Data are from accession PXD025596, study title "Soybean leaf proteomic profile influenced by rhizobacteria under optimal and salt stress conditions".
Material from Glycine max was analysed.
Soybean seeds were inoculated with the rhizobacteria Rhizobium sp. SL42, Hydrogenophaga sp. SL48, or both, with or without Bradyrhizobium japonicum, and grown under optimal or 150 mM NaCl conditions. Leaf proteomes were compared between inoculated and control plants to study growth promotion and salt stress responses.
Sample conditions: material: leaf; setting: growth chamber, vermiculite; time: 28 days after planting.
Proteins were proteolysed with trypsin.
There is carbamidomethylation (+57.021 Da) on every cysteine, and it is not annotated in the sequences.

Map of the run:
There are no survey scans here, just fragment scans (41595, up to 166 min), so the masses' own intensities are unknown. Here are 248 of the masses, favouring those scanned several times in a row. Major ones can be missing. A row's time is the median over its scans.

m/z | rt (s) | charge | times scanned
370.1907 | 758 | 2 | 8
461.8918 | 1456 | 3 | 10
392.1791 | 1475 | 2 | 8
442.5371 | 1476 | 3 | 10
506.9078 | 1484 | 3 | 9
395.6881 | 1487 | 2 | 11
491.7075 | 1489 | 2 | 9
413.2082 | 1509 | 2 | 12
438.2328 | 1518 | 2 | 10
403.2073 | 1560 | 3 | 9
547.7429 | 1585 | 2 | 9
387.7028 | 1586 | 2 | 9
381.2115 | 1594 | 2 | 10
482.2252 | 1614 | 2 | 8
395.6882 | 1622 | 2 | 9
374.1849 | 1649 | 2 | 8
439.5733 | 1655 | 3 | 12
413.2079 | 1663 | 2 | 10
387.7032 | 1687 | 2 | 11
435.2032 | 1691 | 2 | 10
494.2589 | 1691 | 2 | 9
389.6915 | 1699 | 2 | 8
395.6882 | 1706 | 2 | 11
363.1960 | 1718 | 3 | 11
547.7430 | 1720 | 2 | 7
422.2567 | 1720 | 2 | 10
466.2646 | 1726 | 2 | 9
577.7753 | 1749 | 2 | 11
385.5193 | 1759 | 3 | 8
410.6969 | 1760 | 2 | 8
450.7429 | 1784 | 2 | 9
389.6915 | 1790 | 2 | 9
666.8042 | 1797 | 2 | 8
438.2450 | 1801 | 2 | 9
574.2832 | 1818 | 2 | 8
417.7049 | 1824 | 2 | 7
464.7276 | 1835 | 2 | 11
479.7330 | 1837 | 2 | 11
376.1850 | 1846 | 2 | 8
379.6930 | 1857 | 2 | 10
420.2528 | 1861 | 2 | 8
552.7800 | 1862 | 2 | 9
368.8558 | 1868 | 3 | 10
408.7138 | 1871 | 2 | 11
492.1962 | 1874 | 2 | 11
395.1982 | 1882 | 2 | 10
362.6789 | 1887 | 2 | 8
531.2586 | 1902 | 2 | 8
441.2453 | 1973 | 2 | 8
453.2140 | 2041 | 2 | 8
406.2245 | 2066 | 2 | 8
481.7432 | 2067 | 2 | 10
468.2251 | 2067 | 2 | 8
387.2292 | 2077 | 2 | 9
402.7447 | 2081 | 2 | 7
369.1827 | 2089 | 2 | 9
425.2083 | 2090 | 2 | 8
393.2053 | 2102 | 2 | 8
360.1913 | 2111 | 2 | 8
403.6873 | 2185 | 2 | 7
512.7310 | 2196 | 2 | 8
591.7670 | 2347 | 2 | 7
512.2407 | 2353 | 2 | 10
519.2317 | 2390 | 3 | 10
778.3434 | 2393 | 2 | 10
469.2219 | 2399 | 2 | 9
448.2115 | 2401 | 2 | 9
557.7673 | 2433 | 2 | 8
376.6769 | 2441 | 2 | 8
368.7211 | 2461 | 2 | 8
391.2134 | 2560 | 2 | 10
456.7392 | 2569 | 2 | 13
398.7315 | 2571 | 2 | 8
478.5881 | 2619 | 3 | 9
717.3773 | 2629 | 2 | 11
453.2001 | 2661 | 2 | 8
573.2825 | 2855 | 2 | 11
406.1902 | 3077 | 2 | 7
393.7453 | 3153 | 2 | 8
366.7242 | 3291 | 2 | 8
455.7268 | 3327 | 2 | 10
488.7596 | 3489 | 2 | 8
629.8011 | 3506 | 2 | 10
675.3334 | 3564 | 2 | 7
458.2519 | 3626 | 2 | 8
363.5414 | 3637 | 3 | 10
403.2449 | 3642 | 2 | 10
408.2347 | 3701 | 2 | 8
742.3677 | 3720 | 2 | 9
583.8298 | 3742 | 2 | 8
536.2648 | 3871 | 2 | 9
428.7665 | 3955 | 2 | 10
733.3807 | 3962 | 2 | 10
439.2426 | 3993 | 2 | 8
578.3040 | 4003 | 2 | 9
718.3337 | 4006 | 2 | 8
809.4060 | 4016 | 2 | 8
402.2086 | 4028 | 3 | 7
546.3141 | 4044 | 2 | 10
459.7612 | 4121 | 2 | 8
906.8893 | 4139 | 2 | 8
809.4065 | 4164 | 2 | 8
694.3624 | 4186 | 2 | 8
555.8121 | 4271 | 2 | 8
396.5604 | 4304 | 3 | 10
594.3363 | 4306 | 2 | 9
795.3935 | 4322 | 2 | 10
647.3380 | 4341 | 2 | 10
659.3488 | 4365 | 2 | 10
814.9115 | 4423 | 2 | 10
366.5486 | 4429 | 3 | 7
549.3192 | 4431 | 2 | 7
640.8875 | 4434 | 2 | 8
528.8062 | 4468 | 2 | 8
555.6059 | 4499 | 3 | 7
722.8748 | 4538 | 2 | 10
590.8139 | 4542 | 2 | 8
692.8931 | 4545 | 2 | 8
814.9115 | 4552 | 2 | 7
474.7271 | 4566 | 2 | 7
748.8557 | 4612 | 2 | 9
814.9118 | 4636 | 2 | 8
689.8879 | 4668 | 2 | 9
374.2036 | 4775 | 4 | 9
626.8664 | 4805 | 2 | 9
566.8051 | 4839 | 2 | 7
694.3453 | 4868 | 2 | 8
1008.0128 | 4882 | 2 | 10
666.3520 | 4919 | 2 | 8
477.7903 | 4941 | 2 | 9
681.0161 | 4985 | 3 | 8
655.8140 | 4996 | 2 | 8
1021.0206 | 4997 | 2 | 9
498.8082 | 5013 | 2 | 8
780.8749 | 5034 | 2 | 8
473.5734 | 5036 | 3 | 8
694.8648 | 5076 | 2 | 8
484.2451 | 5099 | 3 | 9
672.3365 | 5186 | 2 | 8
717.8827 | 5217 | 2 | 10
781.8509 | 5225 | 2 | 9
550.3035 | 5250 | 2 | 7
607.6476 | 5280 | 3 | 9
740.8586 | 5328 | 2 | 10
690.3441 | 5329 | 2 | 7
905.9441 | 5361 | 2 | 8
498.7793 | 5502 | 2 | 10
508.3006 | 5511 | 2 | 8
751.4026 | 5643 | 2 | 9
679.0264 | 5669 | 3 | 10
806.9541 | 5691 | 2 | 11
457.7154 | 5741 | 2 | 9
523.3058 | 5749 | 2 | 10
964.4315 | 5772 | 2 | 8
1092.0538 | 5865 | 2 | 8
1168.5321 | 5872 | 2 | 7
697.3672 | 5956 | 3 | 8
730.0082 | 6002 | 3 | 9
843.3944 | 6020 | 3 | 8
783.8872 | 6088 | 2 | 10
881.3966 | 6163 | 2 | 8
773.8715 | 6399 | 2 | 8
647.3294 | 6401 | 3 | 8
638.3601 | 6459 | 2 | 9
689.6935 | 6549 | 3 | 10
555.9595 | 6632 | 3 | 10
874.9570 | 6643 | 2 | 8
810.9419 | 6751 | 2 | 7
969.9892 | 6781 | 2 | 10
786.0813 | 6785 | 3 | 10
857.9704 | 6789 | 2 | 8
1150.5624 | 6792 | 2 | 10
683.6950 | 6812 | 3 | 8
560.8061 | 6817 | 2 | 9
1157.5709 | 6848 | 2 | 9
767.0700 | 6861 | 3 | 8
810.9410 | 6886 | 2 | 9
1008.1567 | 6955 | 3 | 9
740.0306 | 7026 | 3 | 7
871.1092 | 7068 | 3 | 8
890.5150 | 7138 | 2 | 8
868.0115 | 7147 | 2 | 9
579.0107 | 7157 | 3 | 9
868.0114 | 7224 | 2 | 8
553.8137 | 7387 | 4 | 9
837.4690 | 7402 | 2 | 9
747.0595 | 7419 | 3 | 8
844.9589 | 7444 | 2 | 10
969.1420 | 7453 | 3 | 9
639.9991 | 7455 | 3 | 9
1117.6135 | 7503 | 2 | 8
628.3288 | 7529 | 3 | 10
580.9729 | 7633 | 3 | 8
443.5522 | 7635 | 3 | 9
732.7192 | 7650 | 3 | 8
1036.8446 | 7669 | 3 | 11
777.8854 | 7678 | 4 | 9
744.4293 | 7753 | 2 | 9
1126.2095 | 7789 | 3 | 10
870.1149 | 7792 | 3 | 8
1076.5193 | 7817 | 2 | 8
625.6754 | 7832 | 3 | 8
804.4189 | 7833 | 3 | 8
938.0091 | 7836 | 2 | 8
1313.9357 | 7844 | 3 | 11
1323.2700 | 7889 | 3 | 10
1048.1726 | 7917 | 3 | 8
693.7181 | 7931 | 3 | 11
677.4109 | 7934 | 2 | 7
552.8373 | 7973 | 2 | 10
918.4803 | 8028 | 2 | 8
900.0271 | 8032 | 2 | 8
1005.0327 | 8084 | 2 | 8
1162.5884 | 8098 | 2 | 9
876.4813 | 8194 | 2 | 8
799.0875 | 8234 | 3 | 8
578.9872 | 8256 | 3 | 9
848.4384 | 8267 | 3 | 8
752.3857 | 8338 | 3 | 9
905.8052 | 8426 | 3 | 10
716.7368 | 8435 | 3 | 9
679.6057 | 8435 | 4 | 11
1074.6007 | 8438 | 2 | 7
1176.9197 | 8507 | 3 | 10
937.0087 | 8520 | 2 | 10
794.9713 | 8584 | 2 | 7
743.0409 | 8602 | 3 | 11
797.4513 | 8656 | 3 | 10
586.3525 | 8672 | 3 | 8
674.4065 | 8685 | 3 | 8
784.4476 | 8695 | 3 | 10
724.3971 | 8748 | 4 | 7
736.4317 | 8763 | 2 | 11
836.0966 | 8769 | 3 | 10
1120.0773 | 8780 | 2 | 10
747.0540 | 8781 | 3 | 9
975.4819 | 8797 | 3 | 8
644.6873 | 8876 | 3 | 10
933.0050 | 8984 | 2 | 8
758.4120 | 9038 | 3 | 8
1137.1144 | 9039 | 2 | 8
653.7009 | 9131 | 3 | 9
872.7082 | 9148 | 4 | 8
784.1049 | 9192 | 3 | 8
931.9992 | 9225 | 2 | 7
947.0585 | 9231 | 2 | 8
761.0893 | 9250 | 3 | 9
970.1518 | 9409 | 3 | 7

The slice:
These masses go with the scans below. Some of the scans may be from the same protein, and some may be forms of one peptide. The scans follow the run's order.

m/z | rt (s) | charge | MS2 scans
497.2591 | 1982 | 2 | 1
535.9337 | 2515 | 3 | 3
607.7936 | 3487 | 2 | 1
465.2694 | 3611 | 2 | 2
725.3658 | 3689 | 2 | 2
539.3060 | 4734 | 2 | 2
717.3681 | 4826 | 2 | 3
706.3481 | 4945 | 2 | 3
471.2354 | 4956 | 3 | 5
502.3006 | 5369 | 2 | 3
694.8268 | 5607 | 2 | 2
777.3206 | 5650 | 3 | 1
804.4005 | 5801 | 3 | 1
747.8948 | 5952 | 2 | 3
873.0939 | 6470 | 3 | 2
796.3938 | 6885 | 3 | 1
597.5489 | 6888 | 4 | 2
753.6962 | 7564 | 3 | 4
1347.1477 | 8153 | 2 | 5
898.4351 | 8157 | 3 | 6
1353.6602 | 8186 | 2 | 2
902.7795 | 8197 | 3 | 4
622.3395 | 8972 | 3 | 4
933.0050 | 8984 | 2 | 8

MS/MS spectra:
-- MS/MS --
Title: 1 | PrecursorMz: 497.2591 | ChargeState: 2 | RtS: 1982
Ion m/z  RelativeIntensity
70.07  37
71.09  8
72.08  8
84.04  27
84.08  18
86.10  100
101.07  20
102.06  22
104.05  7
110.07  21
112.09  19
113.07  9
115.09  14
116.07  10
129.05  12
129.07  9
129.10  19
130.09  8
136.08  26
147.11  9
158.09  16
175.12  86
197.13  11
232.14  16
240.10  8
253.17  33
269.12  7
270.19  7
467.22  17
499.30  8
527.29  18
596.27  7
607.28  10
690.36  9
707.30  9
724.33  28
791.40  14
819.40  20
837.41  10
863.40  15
Peak assignments:
mz,ion
175.12,y1 +R
467.22,y3 +YE
596.27,y4 +E
724.33,y5 +Q
270.19,b2 +IR
527.29,b4 +QE
690.36,b5 +Y
819.40,b6 +E
158.09,y1-NH3
707.30,y5-NH3
863.40,y6-NH3
253.17,b2-NH3
499.30,a4
84.04,imm(E-H2O)
86.10,imm(L/I)
101.07,imm(Q)
102.06,imm(E)
112.09,imm(R-NH3)
136.08,imm(Y)
Proposed peptides:
1. IRQEYER, very high

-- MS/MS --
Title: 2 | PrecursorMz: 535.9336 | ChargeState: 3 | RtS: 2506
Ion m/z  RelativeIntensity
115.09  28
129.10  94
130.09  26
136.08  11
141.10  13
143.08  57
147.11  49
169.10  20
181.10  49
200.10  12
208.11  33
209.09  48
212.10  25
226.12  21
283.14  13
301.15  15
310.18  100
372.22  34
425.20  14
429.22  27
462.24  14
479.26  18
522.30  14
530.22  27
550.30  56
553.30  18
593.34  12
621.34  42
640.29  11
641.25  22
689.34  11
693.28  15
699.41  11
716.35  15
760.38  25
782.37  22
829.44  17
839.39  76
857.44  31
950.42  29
Peak assignments:
mz,ion
147.11,y1 +K
310.18,y2 +Y
425.20,y3 +D
553.30,y4 +K
782.37,y7 +GGD
839.39,y8 +G
226.12,b2 +QP
129.10,y1-H2O
130.09,y1-NH3
950.42,y9-NH3
208.11,b2-H2O
209.09,b2-NH3
479.26,b5-H2O
550.30,b6-H2O
621.34,b7-H2O
640.29,b14-NH3²⁺
115.09,int. AA-CO
143.08,int. AA
200.10,int. AQ
301.15,int. GDK
136.08,imm(Y)
Proposed peptides:
1. QPIGTAAQGGGDKDYK, high
Probable second peptide in the scan: KLIGATDPQK/2 at m/z 535.81, with y3 372.22, b7 699.41, y7 716.35, y8 829.44

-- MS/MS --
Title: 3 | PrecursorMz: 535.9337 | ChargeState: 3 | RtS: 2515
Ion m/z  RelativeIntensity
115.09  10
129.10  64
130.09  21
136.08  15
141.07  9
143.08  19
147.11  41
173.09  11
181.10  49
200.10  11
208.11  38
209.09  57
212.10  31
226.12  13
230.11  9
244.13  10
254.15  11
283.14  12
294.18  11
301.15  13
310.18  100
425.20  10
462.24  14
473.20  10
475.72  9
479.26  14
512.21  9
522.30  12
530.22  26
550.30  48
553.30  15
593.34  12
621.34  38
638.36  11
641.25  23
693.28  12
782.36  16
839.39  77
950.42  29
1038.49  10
Same precursor as scan 2 and at about the same time. Shared peaks include that scan's b2, y1, y2, y3, y4, y7 and y8.
Peak assignments:
mz,ion
147.11,y1 +K
310.18,y2 +Y
425.20,y3 +D
553.30,y4 +K
782.36,y7 +GGD
839.39,y8 +G
1038.49,y10 +AQ
226.12,b2 +QP
129.10,y1-H2O
130.09,y1-NH3
950.42,y9-NH3
475.72,y9-NH3²⁺
208.11,b2-H2O
209.09,b2-NH3
479.26,b5-H2O
550.30,b6-H2O
621.34,b7-H2O
115.09,int. AA-CO
143.08,int. AA
173.09,int. TA
200.10,int. AQ
212.10,int. GTA-H2O
230.11,int. GTA
244.13,int. DK
301.15,int. GDK
136.08,imm(Y)
Proposed peptides:
1. QPIGTAAQGGGDKDYK, very high

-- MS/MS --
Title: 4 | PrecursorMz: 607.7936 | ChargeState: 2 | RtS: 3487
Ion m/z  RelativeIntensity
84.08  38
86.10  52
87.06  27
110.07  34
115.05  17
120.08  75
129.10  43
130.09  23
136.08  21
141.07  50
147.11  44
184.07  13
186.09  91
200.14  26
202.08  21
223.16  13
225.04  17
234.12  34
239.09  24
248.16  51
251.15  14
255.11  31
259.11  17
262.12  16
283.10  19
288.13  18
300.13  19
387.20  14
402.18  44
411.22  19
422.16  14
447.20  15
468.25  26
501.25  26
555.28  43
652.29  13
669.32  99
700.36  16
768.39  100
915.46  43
Peak assignments:
mz,ion
147.11,y1 +K
248.16,y2 +T
411.22,y3 +Y
468.25,y4 +G
555.28,y5 +S
669.32,y6 +N
768.39,y7 +V
915.46,y8 +F
115.05,b2 +GG
186.09,b3 +A
300.13,b4 +N
447.20,b5 +F
129.10,y1-H2O
130.09,y1-NH3
652.29,y6-NH3
283.10,b4-NH3
87.06,a2
184.07,int. NS-H2O
202.08,int. NS
259.11,int. NSG
422.16,int. NSGY
84.08,imm(K-NH3)
120.08,imm(F)
136.08,imm(Y)
Proposed peptides:
1. GGANFVNSGYTK, very high

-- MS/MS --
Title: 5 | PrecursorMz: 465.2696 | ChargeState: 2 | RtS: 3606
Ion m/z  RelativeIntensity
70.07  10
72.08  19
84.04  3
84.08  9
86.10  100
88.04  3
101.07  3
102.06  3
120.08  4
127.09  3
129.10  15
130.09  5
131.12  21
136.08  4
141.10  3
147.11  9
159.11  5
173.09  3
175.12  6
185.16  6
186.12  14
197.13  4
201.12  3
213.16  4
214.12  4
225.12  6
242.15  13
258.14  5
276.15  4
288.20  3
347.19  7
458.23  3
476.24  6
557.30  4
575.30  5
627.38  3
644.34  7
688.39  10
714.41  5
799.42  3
Peak assignments:
mz,ion
147.11,y1 +K
276.15,y2 +E
347.19,y3 +A
476.24,y4 +E
575.30,y5 +V
688.39,y6 +L
242.15,b2 +LQ
129.10,y1-H2O
130.09,y1-NH3
258.14,y2-H2O
458.23,y4-H2O
799.42,y7-NH3
225.12,b2-NH3
185.16,int. LV-CO
213.16,int. LV
72.08,imm(V)
84.04,imm(E-H2O)
84.08,imm(K-NH3)
86.10,imm(L/I)
101.07,imm(Q)
102.06,imm(E)
Proposed peptides:
1. LQLVEAEK, very high

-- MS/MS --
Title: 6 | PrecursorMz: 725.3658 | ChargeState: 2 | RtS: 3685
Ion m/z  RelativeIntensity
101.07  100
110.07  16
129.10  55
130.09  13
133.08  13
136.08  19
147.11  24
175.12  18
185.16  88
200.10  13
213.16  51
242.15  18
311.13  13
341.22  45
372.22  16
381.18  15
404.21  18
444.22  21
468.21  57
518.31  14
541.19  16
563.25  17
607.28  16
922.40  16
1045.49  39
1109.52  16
Peak assignments:
mz,ion
147.11,y1 +K
381.18,y3 +SM(+15.99)
468.21,y4 +S
1109.52,y10
213.16,b2 +VL
341.22,b3 +Q
129.10,y1-H2O
130.09,y1-NH3
404.21,y4-CH4SO
185.16,a2
200.10,int. QA
242.15,int. LQ
101.07,imm(Q)
Proposed peptides:
1. VLQAQDDVISSM(+15.99)K, high

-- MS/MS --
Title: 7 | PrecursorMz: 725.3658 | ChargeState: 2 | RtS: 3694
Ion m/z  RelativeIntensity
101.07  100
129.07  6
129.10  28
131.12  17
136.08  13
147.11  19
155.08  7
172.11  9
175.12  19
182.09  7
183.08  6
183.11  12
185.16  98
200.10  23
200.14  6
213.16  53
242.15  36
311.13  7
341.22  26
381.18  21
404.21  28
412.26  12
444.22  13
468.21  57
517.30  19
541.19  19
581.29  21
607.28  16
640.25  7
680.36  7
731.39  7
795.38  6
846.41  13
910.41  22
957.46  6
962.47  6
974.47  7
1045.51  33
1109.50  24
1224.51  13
Same precursor as scan 6 and at about the same time. The peaks in common include scan 6's b2, b3, y1, y3, y4 and y10.
Peak assignments:
mz,ion
147.11,y1 +K
381.18,y3 +SM(+15.99)
468.21,y4 +S
581.29,y5 +I
680.36,y6 +V
795.38,y7 +D
910.41,y8 +D
1109.50,y10 +AQ
213.16,b2 +VL
341.22,b3 +Q
412.26,b4 +A
129.10,y1-H2O
404.21,y4-CH4SO
517.30,y5-CH4SO
731.39,y7-CH4SO
1045.51,y10-CH4SO
185.16,a2
172.11,int. QA-CO
200.10,int. QA
242.15,int. LQ
101.07,imm(Q)
Proposed peptides:
1. VLQAQDDVISSM(+15.99)K, very high

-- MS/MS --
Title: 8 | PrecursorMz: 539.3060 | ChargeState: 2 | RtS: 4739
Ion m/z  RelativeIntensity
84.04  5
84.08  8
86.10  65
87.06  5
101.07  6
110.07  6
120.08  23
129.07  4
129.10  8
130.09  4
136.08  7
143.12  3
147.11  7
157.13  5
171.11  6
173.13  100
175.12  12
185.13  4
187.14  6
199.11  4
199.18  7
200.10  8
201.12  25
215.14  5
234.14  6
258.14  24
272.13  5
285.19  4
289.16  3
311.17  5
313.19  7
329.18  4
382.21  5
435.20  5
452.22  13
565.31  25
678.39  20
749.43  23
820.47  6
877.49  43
Peak assignments:
mz,ion
175.12,y1 +R
289.16,y2 +N
452.22,y3 +Y
565.31,y4 +I
678.39,y5 +I
749.43,y6 +A
820.47,y7 +A
877.49,y8 +G
201.12,b2 +SL
258.14,b3 +G
329.18,b4 +A
272.13,y2-NH3
435.20,y3-NH3
311.17,b4-H2O
382.21,b5-H2O
173.13,a2
101.07,int. GA-CO
129.07,int. GA
143.12,int. LG-CO
157.13,int. AI-CO
171.11,int. LG
185.13,int. AI
200.10,int. GAA
313.19,int. LGAA
86.10,imm(L/I)
87.06,imm(N)
136.08,imm(Y)
Proposed peptides:
1. SLGAAIIYNR, very high

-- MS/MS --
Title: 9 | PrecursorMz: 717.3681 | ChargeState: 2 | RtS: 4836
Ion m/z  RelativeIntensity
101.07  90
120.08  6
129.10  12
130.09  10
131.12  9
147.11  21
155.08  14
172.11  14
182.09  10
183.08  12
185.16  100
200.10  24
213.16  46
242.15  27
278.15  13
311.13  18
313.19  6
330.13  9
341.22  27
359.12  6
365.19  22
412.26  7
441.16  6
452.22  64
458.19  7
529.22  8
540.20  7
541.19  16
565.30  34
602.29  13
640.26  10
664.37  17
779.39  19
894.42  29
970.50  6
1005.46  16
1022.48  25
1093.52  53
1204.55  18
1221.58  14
Relative to scan 6, the neutral mass is about 16.00 Da lighter. Recurring here: that scan's b2, b3 and y1. Moved by the same mass: scan 6's y3 to 365.19, y4 to 452.22, y10 to 1093.52.
Peak assignments:
mz,ion
147.11,y1 +K
278.15,y2 +M
365.19,y3 +S
452.22,y4 +S
565.30,y5 +I
664.37,y6 +V
779.39,y7 +D
894.42,y8 +D
1022.48,y9 +Q
1093.52,y10 +A
1221.58,y11 +Q
213.16,b2 +VL
341.22,b3 +Q
412.26,b4 +A
129.10,y1-H2O
130.09,y1-NH3
1005.46,y9-NH3
1204.55,y11-NH3
602.29,y11-H2O²⁺
185.16,a2
172.11,int. QA-CO
200.10,int. QA
242.15,int. LQ
313.19,int. LQA
330.13,int. DDV
359.12,int. QDD
458.19,int. QDDV
101.07,imm(Q)
Proposed peptides:
1. VLQAQDDVISSMK, very high

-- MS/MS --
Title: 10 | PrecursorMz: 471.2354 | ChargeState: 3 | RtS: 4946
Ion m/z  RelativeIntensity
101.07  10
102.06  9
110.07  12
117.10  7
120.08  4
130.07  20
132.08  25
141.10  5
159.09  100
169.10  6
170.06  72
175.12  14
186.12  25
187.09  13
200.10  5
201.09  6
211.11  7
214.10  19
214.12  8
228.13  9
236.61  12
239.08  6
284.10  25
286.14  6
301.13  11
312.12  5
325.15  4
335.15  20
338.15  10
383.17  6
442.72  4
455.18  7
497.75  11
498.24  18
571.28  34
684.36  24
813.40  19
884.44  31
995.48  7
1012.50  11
Peak assignments:
mz,ion
175.12,y1 +R
335.15,y2 +C
236.61,y3²⁺ +H
571.28,y4 +V
286.14,y4²⁺
684.36,y5 +L
813.40,y6 +E
884.44,y7 +A
442.72,y7²⁺
1012.50,y8 +Q
301.13,b2 +WN
455.18,y3-NH3
995.48,y8-NH3
497.75,y8-H2O²⁺
498.24,y8-NH3²⁺
284.10,b2-NH3
383.17,b3-NH3
186.12,int. NV-CO
200.10,int. QA
201.09,int. AE
214.12,int. NV
228.13,int. VQ
101.07,imm(Q)
102.06,imm(E)
110.07,imm(H)
159.09,imm(W)
Proposed peptides:
1. WNVQAELVHCR, very high

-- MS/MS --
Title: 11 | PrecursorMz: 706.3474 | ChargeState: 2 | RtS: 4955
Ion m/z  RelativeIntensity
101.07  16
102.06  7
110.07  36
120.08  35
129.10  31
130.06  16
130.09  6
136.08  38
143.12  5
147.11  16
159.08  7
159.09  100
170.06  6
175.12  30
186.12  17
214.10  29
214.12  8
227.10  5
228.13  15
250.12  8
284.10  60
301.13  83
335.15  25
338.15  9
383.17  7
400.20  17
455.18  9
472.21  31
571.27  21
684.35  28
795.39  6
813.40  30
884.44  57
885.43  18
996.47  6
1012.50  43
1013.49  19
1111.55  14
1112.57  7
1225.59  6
The same neutral mass as scan 10, in a different charge state and at about the same time. The peaks in common include that scan's b2, y1, y2, y4, y5, y6, y7 and y8.
Peak assignments:
mz,ion
175.12,y1 +R
335.15,y2 +C
472.21,y3 +H
571.27,y4 +V
684.35,y5 +L
813.40,y6 +E
884.44,y7 +A
1012.50,y8 +Q
1111.55,y9 +V
1225.59,y10 +N
301.13,b2 +WN
400.20,b3 +V
455.18,y3-NH3
795.39,y6-H2O
284.10,b2-NH3
383.17,b3-NH3
186.12,int. NV-CO
214.12,int. NV
228.13,int. VQ
101.07,imm(Q)
102.06,imm(E)
110.07,imm(H)
159.09,imm(W)
Proposed peptides:
1. WNVQAELVHCR, very high

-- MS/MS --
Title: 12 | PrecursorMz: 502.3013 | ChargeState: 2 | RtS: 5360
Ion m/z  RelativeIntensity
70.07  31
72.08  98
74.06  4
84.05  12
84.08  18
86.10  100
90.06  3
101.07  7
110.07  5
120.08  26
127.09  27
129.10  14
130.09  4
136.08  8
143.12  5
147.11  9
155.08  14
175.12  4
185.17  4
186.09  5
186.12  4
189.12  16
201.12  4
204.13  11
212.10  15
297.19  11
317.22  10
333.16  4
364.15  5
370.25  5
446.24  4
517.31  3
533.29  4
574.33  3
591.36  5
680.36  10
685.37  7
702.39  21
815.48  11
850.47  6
Peak assignments:
mz,ion
90.06,y1 +A
189.12,y2 +V
370.25,b3 +KQL
517.31,b4 +F
702.39,b6 +GQ
815.48,b7 +I
685.37,b6-NH3
186.09,int. GQ
333.16,int. FGQ
446.24,int. QLFG
72.08,imm(V)
84.05,imm(Q-NH3)
84.08,imm(K-NH3)
86.10,imm(L/I)
101.07,imm(Q)
120.08,imm(F)
Proposed peptides:
1. KQLFGQIVA, very high
Probable second peptide in the scan: GPGLFTDIGK/2 at m/z 502.77, with y1 147.11, b2 155.08, y2 204.13, b3 212.10, y3 317.22, y5 533.29, y6 680.36, y8 850.47

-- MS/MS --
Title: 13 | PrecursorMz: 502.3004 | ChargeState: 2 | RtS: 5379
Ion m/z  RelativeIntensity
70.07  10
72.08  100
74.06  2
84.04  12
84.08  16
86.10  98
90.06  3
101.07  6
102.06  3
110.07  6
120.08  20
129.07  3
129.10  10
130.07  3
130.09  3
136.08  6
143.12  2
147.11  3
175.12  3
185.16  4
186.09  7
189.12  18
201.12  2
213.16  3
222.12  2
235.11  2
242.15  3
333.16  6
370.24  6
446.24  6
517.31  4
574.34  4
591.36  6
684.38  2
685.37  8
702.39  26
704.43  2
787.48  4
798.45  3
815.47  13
The same precursor as scan 12 and at about the same time. Shared peaks include that scan's b3, b4, b6, b7, y1 and y2.
Peak assignments:
mz,ion
90.06,y1 +A
189.12,y2 +V
370.24,b3 +KQL
517.31,b4 +F
574.34,b5 +G
702.39,b6 +Q
815.47,b7 +I
684.38,b6-H2O
685.37,b6-NH3
798.45,b7-NH3
787.48,a7
185.16,int. IV-CO
186.09,int. GQ
213.16,int. IV
242.15,int. QL
333.16,int. FGQ
446.24,int. QLFG
72.08,imm(V)
84.04,imm(Q-NH3)
84.08,imm(K-NH3)
86.10,imm(L/I)
101.07,imm(Q)
120.08,imm(F)
Proposed peptides:
1. KQLFGQIVA, very high

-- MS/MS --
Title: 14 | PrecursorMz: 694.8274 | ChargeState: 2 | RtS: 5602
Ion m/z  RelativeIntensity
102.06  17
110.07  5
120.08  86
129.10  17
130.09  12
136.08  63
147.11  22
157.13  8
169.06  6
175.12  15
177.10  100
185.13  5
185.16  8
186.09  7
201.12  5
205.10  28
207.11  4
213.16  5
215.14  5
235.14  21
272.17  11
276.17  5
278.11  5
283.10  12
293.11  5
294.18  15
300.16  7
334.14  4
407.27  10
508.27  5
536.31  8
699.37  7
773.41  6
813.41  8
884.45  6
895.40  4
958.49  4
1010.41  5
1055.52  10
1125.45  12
Peak assignments:
mz,ion
147.11,y1 +K
294.18,y2 +F
407.27,y3 +L
536.31,y4 +E
699.37,y5 +Y
813.41,y6 +N
884.45,y7 +A
1055.52,y9 +GN
205.10,b2 +GF
334.14,b3 +E
129.10,y1-H2O
130.09,y1-NH3
177.10,a2
186.09,int. NA
278.11,int. NY
293.11,int. YE
102.06,imm(E)
120.08,imm(F)
136.08,imm(Y)
Proposed peptides:
1. GFEGNANYELFK, very high

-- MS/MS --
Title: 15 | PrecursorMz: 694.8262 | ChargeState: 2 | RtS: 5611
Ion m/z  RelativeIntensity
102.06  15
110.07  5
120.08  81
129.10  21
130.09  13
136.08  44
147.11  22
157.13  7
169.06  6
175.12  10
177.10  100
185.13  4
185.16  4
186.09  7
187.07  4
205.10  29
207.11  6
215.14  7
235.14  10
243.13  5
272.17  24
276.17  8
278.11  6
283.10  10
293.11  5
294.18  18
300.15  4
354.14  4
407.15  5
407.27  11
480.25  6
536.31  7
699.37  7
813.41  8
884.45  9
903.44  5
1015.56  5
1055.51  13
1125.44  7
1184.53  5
The same precursor as scan 14 and at about the same time. Recurring here: that scan's y1, y2, y3, y4, y5, y6, y7 and y9.
Peak assignments:
mz,ion
147.11,y1 +K
294.18,y2 +F
407.27,y3 +L
536.31,y4 +E
699.37,y5 +Y
813.41,y6 +N
884.45,y7 +A
1055.51,y9 +GN
205.10,b2 +GF
129.10,y1-H2O
130.09,y1-NH3
177.10,a2
169.06,int. EG-H2O
186.09,int. NA
187.07,int. EG
215.14,int. EL-CO
243.13,int. EL
278.11,int. NY
293.11,int. YE
407.15,int. NYE
102.06,imm(E)
120.08,imm(F)
136.08,imm(Y)
Proposed peptides:
1. GFEGNANYELFK, very high

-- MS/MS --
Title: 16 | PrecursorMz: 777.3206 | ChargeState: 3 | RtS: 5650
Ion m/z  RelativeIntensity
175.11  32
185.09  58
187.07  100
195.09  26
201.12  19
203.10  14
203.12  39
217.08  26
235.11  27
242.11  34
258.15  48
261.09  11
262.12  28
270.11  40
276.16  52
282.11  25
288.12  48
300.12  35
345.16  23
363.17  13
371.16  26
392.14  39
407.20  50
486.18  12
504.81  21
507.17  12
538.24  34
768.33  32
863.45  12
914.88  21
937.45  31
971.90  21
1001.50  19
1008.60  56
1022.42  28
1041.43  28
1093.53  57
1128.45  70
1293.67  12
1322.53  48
Peak assignments:
mz,ion
276.16,y2 +EK
407.20,y3 +M
538.24,y4 +M
768.33,y6 +TE
1041.43,y9 +DSA
1128.45,y10 +S
1322.53,y12 +GH
187.07,b2 +DA
288.12,b3 +T
258.15,y2-H2O
270.11,b3-H2O
371.16,b4-H2O
486.18,b5-H2O
175.11,int. TT-CO
185.09,int. TT-H2O
195.09,int. GH
203.10,int. TT
217.08,int. TD
261.09,int. EM
392.14,int. DFE
507.17,int. DFED
Proposed peptides:
1. DATTDFEDIGHSDSATEMMEK, high

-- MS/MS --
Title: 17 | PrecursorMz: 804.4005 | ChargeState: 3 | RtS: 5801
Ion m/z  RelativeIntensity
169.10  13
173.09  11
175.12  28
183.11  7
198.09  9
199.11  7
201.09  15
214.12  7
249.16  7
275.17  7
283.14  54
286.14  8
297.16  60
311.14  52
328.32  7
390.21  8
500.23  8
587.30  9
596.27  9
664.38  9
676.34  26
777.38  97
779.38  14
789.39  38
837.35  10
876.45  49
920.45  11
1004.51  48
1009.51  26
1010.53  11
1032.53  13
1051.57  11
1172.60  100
Peak assignments:
mz,ion
175.12,y1 +R
676.34,y6
777.38,y7 +T
876.45,y8 +V
1004.51,y9 +Q
1172.60,y11 +PA
311.14,b2 +YF
596.27,b5 +VGE
283.14,a2
169.10,int. PA
286.14,int. VGE
297.16,int. PAQ
Proposed peptides:
1. YFVGEVDTNTLPAQVTSNNSVR, high

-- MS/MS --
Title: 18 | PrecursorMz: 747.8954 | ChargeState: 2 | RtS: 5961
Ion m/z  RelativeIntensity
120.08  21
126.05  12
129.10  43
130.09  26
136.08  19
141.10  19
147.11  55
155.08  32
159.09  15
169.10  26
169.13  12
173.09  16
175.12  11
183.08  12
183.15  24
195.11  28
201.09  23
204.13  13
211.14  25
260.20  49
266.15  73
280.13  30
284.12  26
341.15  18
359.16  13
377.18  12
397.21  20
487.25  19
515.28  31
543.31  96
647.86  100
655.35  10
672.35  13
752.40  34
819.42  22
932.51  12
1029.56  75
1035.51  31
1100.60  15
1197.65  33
Peak assignments:
mz,ion
147.11,y1 +K
260.20,y2 +L
543.31,y5 +PGE
672.35,y6 +E
819.42,y7 +F
932.51,y8 +L
1029.56,y9 +P
515.28,y9²⁺
1100.60,y10 +A
1197.65,y11 +P
647.86,y12²⁺ +P
201.09,b2 +EA
129.10,y1-H2O
130.09,y1-NH3
183.08,b2-H2O
280.13,b3-H2O
377.18,b4-H2O
173.09,a2
141.10,int. AP-CO
155.08,int. PG
169.10,int. AP
183.15,int. PL-CO
195.11,int. PP
211.14,int. PL
266.15,int. APP
284.12,int. EPG
397.21,int. PGEL
487.25,int. PLFE
655.35,int. PAPLFE
120.08,imm(F)
Proposed peptides:
1. EAPPAPLFEPGELK, very high

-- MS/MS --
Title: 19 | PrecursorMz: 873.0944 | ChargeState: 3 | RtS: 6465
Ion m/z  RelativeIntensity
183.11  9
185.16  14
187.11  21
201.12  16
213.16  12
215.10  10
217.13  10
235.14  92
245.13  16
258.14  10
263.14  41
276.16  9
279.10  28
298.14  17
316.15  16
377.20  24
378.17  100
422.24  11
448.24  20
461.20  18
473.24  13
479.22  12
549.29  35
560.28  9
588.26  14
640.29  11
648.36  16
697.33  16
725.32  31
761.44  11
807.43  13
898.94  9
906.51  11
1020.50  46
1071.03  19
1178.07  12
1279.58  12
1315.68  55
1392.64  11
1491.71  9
Peak assignments:
mz,ion
276.16,y2 +EK
377.20,y3 +T
448.24,y4 +A
549.29,y5 +T
648.36,y6 +V
761.44,y7 +L
1315.68,y13
1020.50,y19²⁺
1071.03,y20²⁺ +T
1178.07,y22²⁺ +DV
263.14,b2 +VY
378.17,b3 +D
258.14,y2-H2O
422.24,y8-NH3²⁺
245.13,b2-H2O
560.28,b5-H2O
235.14,a2
183.11,int. VT-H2O
185.16,int. VL-CO
187.11,int. DV-CO
201.12,int. VT
213.16,int. VL
215.10,int. DV
279.10,int. YD
298.14,int. DVT-H2O
316.15,int. DVT
473.24,int. PFLD
479.22,int. YDVT
588.26,int. PFLDD
725.32,int. PFLDDH
Proposed peptides:
1. VYDVTPFLDDHPGGDEVLVTATEK, high

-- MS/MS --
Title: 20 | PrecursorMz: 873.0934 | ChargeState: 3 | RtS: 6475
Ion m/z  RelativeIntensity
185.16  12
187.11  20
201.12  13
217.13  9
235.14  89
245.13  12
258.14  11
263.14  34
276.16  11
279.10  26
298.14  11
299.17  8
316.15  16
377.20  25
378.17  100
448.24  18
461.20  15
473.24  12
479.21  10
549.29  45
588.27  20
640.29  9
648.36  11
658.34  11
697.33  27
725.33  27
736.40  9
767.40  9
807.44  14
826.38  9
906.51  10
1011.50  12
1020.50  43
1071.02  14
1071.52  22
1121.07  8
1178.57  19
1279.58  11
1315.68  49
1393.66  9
The same precursor as scan 19 and at about the same time. The peaks in common include scan 19's y2, y3, y4, y5, y6, y13, y19²⁺ and y20²⁺.
Peak assignments:
mz,ion
276.16,y2 +EK
377.20,y3 +T
448.24,y4 +A
549.29,y5 +T
648.36,y6 +V
1315.68,y13
658.34,y13²⁺
1020.50,y19²⁺
1071.02,y20²⁺ +T
263.14,b2 +VY
378.17,b3 +D
258.14,y2-H2O
1011.50,y19-H2O²⁺
245.13,b2-H2O
235.14,a2
201.12,int. VT
279.10,int. YD
298.14,int. DVT-H2O
316.15,int. DVT
473.24,int. PFLD
479.21,int. YDVT
588.27,int. PFLDD
725.33,int. PFLDDH
1071.52,y20²⁺ iso1
Proposed peptides:
1. VYDVTPFLDDHPGGDEVLVTATEK, high

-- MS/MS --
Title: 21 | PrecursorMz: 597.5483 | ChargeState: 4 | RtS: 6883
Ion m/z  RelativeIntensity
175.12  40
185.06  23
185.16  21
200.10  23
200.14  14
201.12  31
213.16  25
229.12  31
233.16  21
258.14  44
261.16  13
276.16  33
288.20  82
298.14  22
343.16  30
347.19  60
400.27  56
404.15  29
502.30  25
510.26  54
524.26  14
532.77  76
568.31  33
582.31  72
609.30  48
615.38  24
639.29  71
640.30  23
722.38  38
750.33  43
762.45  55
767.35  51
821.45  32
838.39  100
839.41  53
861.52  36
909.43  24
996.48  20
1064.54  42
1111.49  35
Peak assignments:
mz,ion
276.16,y2 +EK
347.19,y3 +A
510.26,y4 +Y
639.29,y5 +E
767.35,y6 +Q
838.39,y7 +A
909.43,y8 +A
996.48,y9 +S
1111.49,y10 +D
609.30,b5
722.38,b6 +L
821.45,b7 +V
1064.54,b9 +EN
532.77,b9²⁺
582.31,b10²⁺ +V
258.14,y2-H2O
750.33,y6-NH3
524.26,b9-NH3²⁺
185.16,int. LV-CO
200.10,int. AQ
201.12,int. DL-CO
213.16,int. LV
229.12,int. DL
343.16,int. VEN
Proposed peptides:
1. KDDLHLVENVLDSAAQEYAEK, very high

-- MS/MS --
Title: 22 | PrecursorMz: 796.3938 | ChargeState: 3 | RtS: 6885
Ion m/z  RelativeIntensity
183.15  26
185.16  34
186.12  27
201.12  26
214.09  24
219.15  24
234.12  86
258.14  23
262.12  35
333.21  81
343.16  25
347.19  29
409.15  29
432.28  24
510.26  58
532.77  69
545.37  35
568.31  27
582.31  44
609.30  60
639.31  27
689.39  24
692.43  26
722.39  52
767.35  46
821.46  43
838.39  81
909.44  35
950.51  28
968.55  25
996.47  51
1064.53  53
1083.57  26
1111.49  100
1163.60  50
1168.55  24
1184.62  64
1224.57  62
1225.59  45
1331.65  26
Same neutral mass as scan 21, in a different charge state and at about the same time. Recurring here: scan 21's y3, y4, y5, y6, y7, y8, y9 and y10.
Peak assignments:
mz,ion
347.19,y3 +AEK
510.26,y4 +Y
639.31,y5 +E
767.35,y6 +Q
838.39,y7 +A
909.44,y8 +A
996.47,y9 +S
1111.49,y10 +D
1224.57,y11 +L
609.30,b5
722.39,b6 +L
821.46,b7 +V
950.51,b8 +E
1064.53,b9 +N
532.77,b9²⁺
1163.60,b10 +V
582.31,b10²⁺
258.14,y2-H2O
343.16,int. VEN
Proposed peptides:
1. KDDLHLVENVLDSAAQEYAEK, very high
Probable second peptide in the scan: NFM(+15.99)TDEFFLVSVK/2 at m/z 796.89, with b2 262.12, y3 333.21, b3 409.15, y4 432.28, y5 545.37, y6 692.43, y8 968.55, y9 1083.57, y10 1184.62, y11 1331.65

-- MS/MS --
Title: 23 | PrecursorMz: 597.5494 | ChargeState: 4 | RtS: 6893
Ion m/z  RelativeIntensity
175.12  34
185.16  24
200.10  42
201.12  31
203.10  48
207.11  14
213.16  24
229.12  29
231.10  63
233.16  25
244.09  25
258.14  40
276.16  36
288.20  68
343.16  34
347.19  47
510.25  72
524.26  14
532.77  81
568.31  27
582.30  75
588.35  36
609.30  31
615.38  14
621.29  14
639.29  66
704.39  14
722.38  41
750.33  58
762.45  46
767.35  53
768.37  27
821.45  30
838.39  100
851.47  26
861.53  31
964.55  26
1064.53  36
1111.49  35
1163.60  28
Same precursor as scan 21 and at about the same time. Shared peaks include that scan's b10²⁺, y2, y3, y4, y5, y6, y7 and y10.
Peak assignments:
mz,ion
276.16,y2 +EK
347.19,y3 +A
510.25,y4 +Y
639.29,y5 +E
767.35,y6 +Q
838.39,y7 +A
1111.49,y10 +DSA
609.30,b5
722.38,b6 +L
821.45,b7 +V
1064.53,b9 +EN
532.77,b9²⁺
1163.60,b10 +V
582.30,b10²⁺
258.14,y2-H2O
621.29,y5-H2O
750.33,y6-NH3
524.26,b9-NH3²⁺
185.16,int. LV-CO
200.10,int. AQ
201.12,int. DL-CO
213.16,int. LV
229.12,int. DL
244.09,int. EN
343.16,int. VEN
Proposed peptides:
1. KDDLHLVENVLDSAAQEYAEK, very high

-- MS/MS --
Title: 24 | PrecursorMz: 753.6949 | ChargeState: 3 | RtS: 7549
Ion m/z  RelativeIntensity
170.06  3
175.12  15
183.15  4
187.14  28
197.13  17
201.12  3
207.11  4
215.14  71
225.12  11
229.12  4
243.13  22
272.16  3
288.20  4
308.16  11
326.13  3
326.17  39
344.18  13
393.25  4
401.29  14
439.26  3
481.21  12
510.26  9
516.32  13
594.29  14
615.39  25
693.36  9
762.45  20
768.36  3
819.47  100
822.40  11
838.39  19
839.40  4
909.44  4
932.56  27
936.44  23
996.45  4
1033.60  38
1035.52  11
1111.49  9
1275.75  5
Against scan 22, the neutral mass is about 128.10 Da lighter. Shared peaks include scan 22's y4, y7, y8, y9 and y10. Moved by the same mass: that scan's b5 to 481.21 (b4 here), b6 to 594.29 (b5 here), b7 to 693.36 (b6 here), b8 to 822.40 (b7 here), b9 to 936.44 (b8 here).
Peak assignments:
mz,ion
510.26,y4
838.39,y7 +AQE
909.44,y8 +A
996.45,y9 +S
1111.49,y10 +D
481.21,b4
594.29,b5 +L
693.36,b6 +V
822.40,b7 +E
936.44,b8 +N
1035.52,b9 +V
326.13,b3-H2O
Proposed peptides:
1. DDLHLVENVLDSAAQEYAEK, very high

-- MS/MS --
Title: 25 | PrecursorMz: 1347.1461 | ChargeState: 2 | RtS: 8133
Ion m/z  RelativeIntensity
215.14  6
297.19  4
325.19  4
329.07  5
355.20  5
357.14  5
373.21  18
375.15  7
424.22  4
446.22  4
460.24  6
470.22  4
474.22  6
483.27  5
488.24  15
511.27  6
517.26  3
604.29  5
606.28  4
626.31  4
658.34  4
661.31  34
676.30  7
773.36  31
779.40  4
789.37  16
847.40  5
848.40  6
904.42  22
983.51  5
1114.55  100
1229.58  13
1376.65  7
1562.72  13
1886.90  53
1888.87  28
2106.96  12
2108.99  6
Peak assignments:
mz,ion
460.24,y4
517.26,y5 +G
604.29,y6 +S
661.31,y7 +G
847.40,y8 +W
904.42,y9 +G
1114.55,y11 +PL
1229.58,y12 +D
1376.65,y13 +F
1562.72,y14 +W
1886.90,y18
2106.96,y20 +GY
215.14,b2 +LT
373.21,b4 +GT
488.24,b5 +D
773.36,y14-NH3²⁺
355.20,b4-H2O
470.22,b5-H2O
626.31,b7-H2O
789.37,b8-H2O
325.19,int. PGGL
375.15,int. TGTD
511.27,int. PGGLW
Proposed peptides:
1. LTGTDVGYPGGLWFDPLGWGSGSPEK, very high

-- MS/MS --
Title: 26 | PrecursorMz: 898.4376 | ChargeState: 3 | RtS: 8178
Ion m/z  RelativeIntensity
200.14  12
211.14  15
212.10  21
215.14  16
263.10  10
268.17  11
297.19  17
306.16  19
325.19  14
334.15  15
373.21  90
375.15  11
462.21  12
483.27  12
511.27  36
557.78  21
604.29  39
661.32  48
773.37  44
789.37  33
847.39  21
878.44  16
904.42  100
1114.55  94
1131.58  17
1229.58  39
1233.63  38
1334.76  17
The same neutral mass as scan 25, at another charge. Recurring here: that scan's b2, b4, y6, y7, y8, y9, y11 and y12.
Peak assignments:
mz,ion
604.29,y6
661.32,y7 +G
847.39,y8 +W
904.42,y9 +G
1114.55,y11 +PL
557.78,y11²⁺
1229.58,y12 +D
215.14,b2 +LT
373.21,b4 +GT
1131.58,b12
773.37,y14-NH3²⁺
789.37,b8-H2O
211.14,int. PL
212.10,int. PGG
263.10,int. FD
268.17,int. PLG
306.16,int. WF-CO
325.19,int. PGGL
334.15,int. WF
375.15,int. TGTD
511.27,int. PGGLW
Proposed peptides:
1. LTGTDVGYPGGLWFDPLGWGSGSPEK, high

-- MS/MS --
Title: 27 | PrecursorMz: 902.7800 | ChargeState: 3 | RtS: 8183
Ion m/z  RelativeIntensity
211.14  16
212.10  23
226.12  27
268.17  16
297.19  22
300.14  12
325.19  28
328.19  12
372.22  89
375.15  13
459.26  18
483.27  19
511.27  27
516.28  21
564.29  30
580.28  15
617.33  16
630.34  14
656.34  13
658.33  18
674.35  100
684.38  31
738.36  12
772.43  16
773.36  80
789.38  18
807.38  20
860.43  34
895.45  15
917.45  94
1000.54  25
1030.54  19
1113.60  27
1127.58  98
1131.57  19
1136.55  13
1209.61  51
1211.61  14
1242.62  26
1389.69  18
Peak assignments:
mz,ion
372.22,y3 +PQK
459.26,y4 +S
516.28,y5 +G
617.33,y6 +T
674.35,y7 +G
860.43,y8 +W
917.45,y9 +G
1030.54,y10 +L
1127.58,y11 +P
564.29,y11²⁺
1242.62,y12 +D
1389.69,y13 +F
807.38,b8
1131.57,b12
656.34,y7-H2O
789.38,b8-H2O
211.14,int. PL
212.10,int. PGG
226.12,int. PQ
268.17,int. PLG
325.19,int. PGGL
375.15,int. TGTD
511.27,int. PGGLW
658.33,int. PGGLWF
Proposed peptides:
1. LTGTDVGYPGGLWFDPLGWGTGSPQK, very high

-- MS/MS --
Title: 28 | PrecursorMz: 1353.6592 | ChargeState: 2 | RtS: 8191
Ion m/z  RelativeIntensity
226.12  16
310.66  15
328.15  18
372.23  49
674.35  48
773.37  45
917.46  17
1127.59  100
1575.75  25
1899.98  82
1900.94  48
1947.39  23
Same neutral mass as scan 27, in a different charge state and at about the same time. Shared peaks include scan 27's y3, y7, y9 and y11.
Peak assignments:
mz,ion
372.23,y3 +PQK
674.35,y7
917.46,y9 +GW
1127.59,y11 +PL
1575.75,y14 +WFD
1899.98,y18
226.12,int. PQ
Proposed peptides:
1. LTGTDVGYPGGLWFDPLGWGTGSPQK, low

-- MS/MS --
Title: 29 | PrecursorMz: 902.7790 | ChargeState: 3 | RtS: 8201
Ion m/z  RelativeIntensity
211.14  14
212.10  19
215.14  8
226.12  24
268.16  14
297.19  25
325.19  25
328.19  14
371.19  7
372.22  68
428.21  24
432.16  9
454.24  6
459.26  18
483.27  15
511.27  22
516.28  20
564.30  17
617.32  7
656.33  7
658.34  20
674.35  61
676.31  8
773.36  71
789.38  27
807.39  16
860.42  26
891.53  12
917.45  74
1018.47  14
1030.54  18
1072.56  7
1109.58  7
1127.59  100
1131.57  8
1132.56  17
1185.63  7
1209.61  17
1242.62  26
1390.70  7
Same precursor as scan 27 and at about the same time. The peaks in common include that scan's y6, y7, y8, y9, y10, y11, y11²⁺ and y12.
Peak assignments:
mz,ion
372.22,y3 +PQK
459.26,y4 +S
516.28,y5 +G
617.32,y6 +T
674.35,y7 +G
860.42,y8 +W
917.45,y9 +G
1030.54,y10 +L
1127.59,y11 +P
564.30,y11²⁺
1242.62,y12 +D
215.14,b2 +LT
807.39,b8
1018.47,b11 +PGG
1131.57,b12 +L
656.33,y7-H2O
1109.58,y11-H2O
789.38,b8-H2O
211.14,int. PL
212.10,int. PGG
226.12,int. PQ
268.16,int. PLG
325.19,int. PGGL
454.24,int. PLGW
511.27,int. PGGLW
658.34,int. PGGLWF
Proposed peptides:
1. LTGTDVGYPGGLWFDPLGWGTGSPQK, very high

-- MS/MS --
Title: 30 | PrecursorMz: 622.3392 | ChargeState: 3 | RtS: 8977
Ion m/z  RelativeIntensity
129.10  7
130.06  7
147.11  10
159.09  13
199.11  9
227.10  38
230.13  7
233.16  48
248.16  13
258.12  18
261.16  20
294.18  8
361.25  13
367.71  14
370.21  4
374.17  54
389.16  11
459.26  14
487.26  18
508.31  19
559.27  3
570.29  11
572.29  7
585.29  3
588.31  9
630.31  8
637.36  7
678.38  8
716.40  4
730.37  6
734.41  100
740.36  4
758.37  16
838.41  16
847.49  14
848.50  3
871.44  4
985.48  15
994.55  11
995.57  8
Peak assignments:
mz,ion
147.11,y1 +K
248.16,y2 +T
361.25,y3 +L
508.31,y4 +F
637.36,y5 +E
734.41,y6 +P
367.71,y6²⁺
847.49,y7 +I
994.55,y8 +F
258.12,b2 +WA
389.16,b3 +M
559.27,b5 +LG
630.31,b6 +A
758.37,b8 +AG
871.44,b9 +I
129.10,y1-H2O
716.40,y6-H2O
740.36,b8-H2O
230.13,a2
730.37,a8
199.11,int. PE-CO
227.10,int. PE
233.16,int. IF-CO
261.16,int. IF
374.17,int. PEF
487.26,int. FIPE
588.31,int. PEFLT
159.09,imm(W)
Proposed peptides:
1. WAMLGAAGIFIPEFLTK, very high

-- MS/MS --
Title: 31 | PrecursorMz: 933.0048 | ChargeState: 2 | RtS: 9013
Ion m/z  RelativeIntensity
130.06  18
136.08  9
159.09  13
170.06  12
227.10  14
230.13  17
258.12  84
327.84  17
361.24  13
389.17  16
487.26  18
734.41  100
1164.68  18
The same neutral mass as scan 30, at another charge. The peaks in common include scan 30's b2, b3, y3 and y6.
Peak assignments:
mz,ion
361.24,y3 +LTK
734.41,y6 +PEF
1164.68,y10
258.12,b2 +WA
389.17,b3 +M
230.13,a2
227.10,int. PE
487.26,int. FIPE
159.09,imm(W)
Proposed peptides:
1. WAMLGAAGIFIPEFLTK, high

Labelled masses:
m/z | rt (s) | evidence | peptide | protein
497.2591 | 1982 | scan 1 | IRQEYER | V-type proton ATPase subunit E (I1K6C1)
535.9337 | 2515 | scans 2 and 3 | QPIGTAAQGGGDKDYK | PIP1-6
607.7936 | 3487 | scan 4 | GGANFVNSGYTK | PIP1-6
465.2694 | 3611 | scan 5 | LQLVEAEK | a variant or close relative of V-type proton ATPase subunit E (I1K6C1)
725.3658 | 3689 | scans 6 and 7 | VLQAQDDVISSM(+15.99)K | V-type proton ATPase subunit E (I1K6C1)
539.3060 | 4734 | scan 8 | SLGAAIIYNR | PIP1-6
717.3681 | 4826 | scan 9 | VLQAQDDVISSMK | V-type proton ATPase subunit E (I1K6C1)
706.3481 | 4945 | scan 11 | WNVQAELVHCR | Chlorophyll a-b binding protein, chloroplastic (I1JS58)
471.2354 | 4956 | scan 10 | WNVQAELVHCR | Chlorophyll a-b binding protein, chloroplastic (I1JS58)
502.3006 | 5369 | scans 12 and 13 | KQLFGQIVA | V-type proton ATPase subunit E (I1K6C1)
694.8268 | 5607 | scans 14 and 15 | GFEGNANYELFK | PIP1-6
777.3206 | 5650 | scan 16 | DATTDFEDIGHSDSATEMMEK | Cytochrome b5 heme-binding domain-containing protein (I1MKF6) (or a close relative)
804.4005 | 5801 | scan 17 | YFVGEVDTNTLPAQVTSNNSVR | Cytochrome b5 heme-binding domain-containing protein (I1MKF6)
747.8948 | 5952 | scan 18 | EAPPAPLFEPGELK | PIP1-6
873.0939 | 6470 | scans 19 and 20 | VYDVTPFLDDHPGGDEVLVTATEK | Cytochrome b5 heme-binding domain-containing protein (I1MKF6)
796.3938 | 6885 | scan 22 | KDDLHLVENVLDSAAQEYAEK | V-type proton ATPase subunit E (I1K6C1)
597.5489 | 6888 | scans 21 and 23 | KDDLHLVENVLDSAAQEYAEK | V-type proton ATPase subunit E (I1K6C1)
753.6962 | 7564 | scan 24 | DDLHLVENVLDSAAQEYAEK | V-type proton ATPase subunit E (I1K6C1)
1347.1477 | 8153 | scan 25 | LTGTDVGYPGGLWFDPLGWGSGSPEK | a variant or close relative of Chlorophyll a-b binding protein, chloroplastic (I1JS58)
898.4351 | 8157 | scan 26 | LTGTDVGYPGGLWFDPLGWGSGSPEK | a variant or close relative of Chlorophyll a-b binding protein, chloroplastic (I1JS58)
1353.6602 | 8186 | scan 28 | LTGTDVGYPGGLWFDPLGWGTGSPQK (uncertain) | Chlorophyll a-b binding protein, chloroplastic (I1JS58), if the peptide is right
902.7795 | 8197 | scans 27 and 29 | LTGTDVGYPGGLWFDPLGWGTGSPQK | Chlorophyll a-b binding protein, chloroplastic (I1JS58)
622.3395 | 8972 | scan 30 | WAMLGAAGIFIPEFLTK | Chlorophyll a-b binding protein, chloroplastic (I1JS58)
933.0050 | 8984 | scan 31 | WAMLGAAGIFIPEFLTK | Chlorophyll a-b binding protein, chloroplastic (I1JS58)

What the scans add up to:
- Scans 1, 5, 6, 7, 9, 12, 13, 21, 22, 23 and 24: 6 peptides of V-type proton ATPase subunit E (LOC111064655, I1K6C1) or of its close relatives.
- Scans 2, 3, 4, 8, 14, 15 and 18: 5 peptides of Aquaporin PIP1-6 (PIP1-6, A0A0R0IM08). These scans cover residues 19-48, 154-177 and 242-251 of its 289 residues.
- Scans 10, 11, 25, 26, 27, 29, 30 and 31: 4 peptides of Chlorophyll a-b binding protein, chloroplastic (LOC100794944, I1JS58) or of its close relatives. Scan 28 may belong here too.
- Scans 16, 17, 19 and 20: 3 peptides of Cytochrome b5 heme-binding domain-containing protein (LOC100305546, I1MKF6). These scans cover residues 30-96 of its 146 residues. 1 of the peptides could also come from a close relative.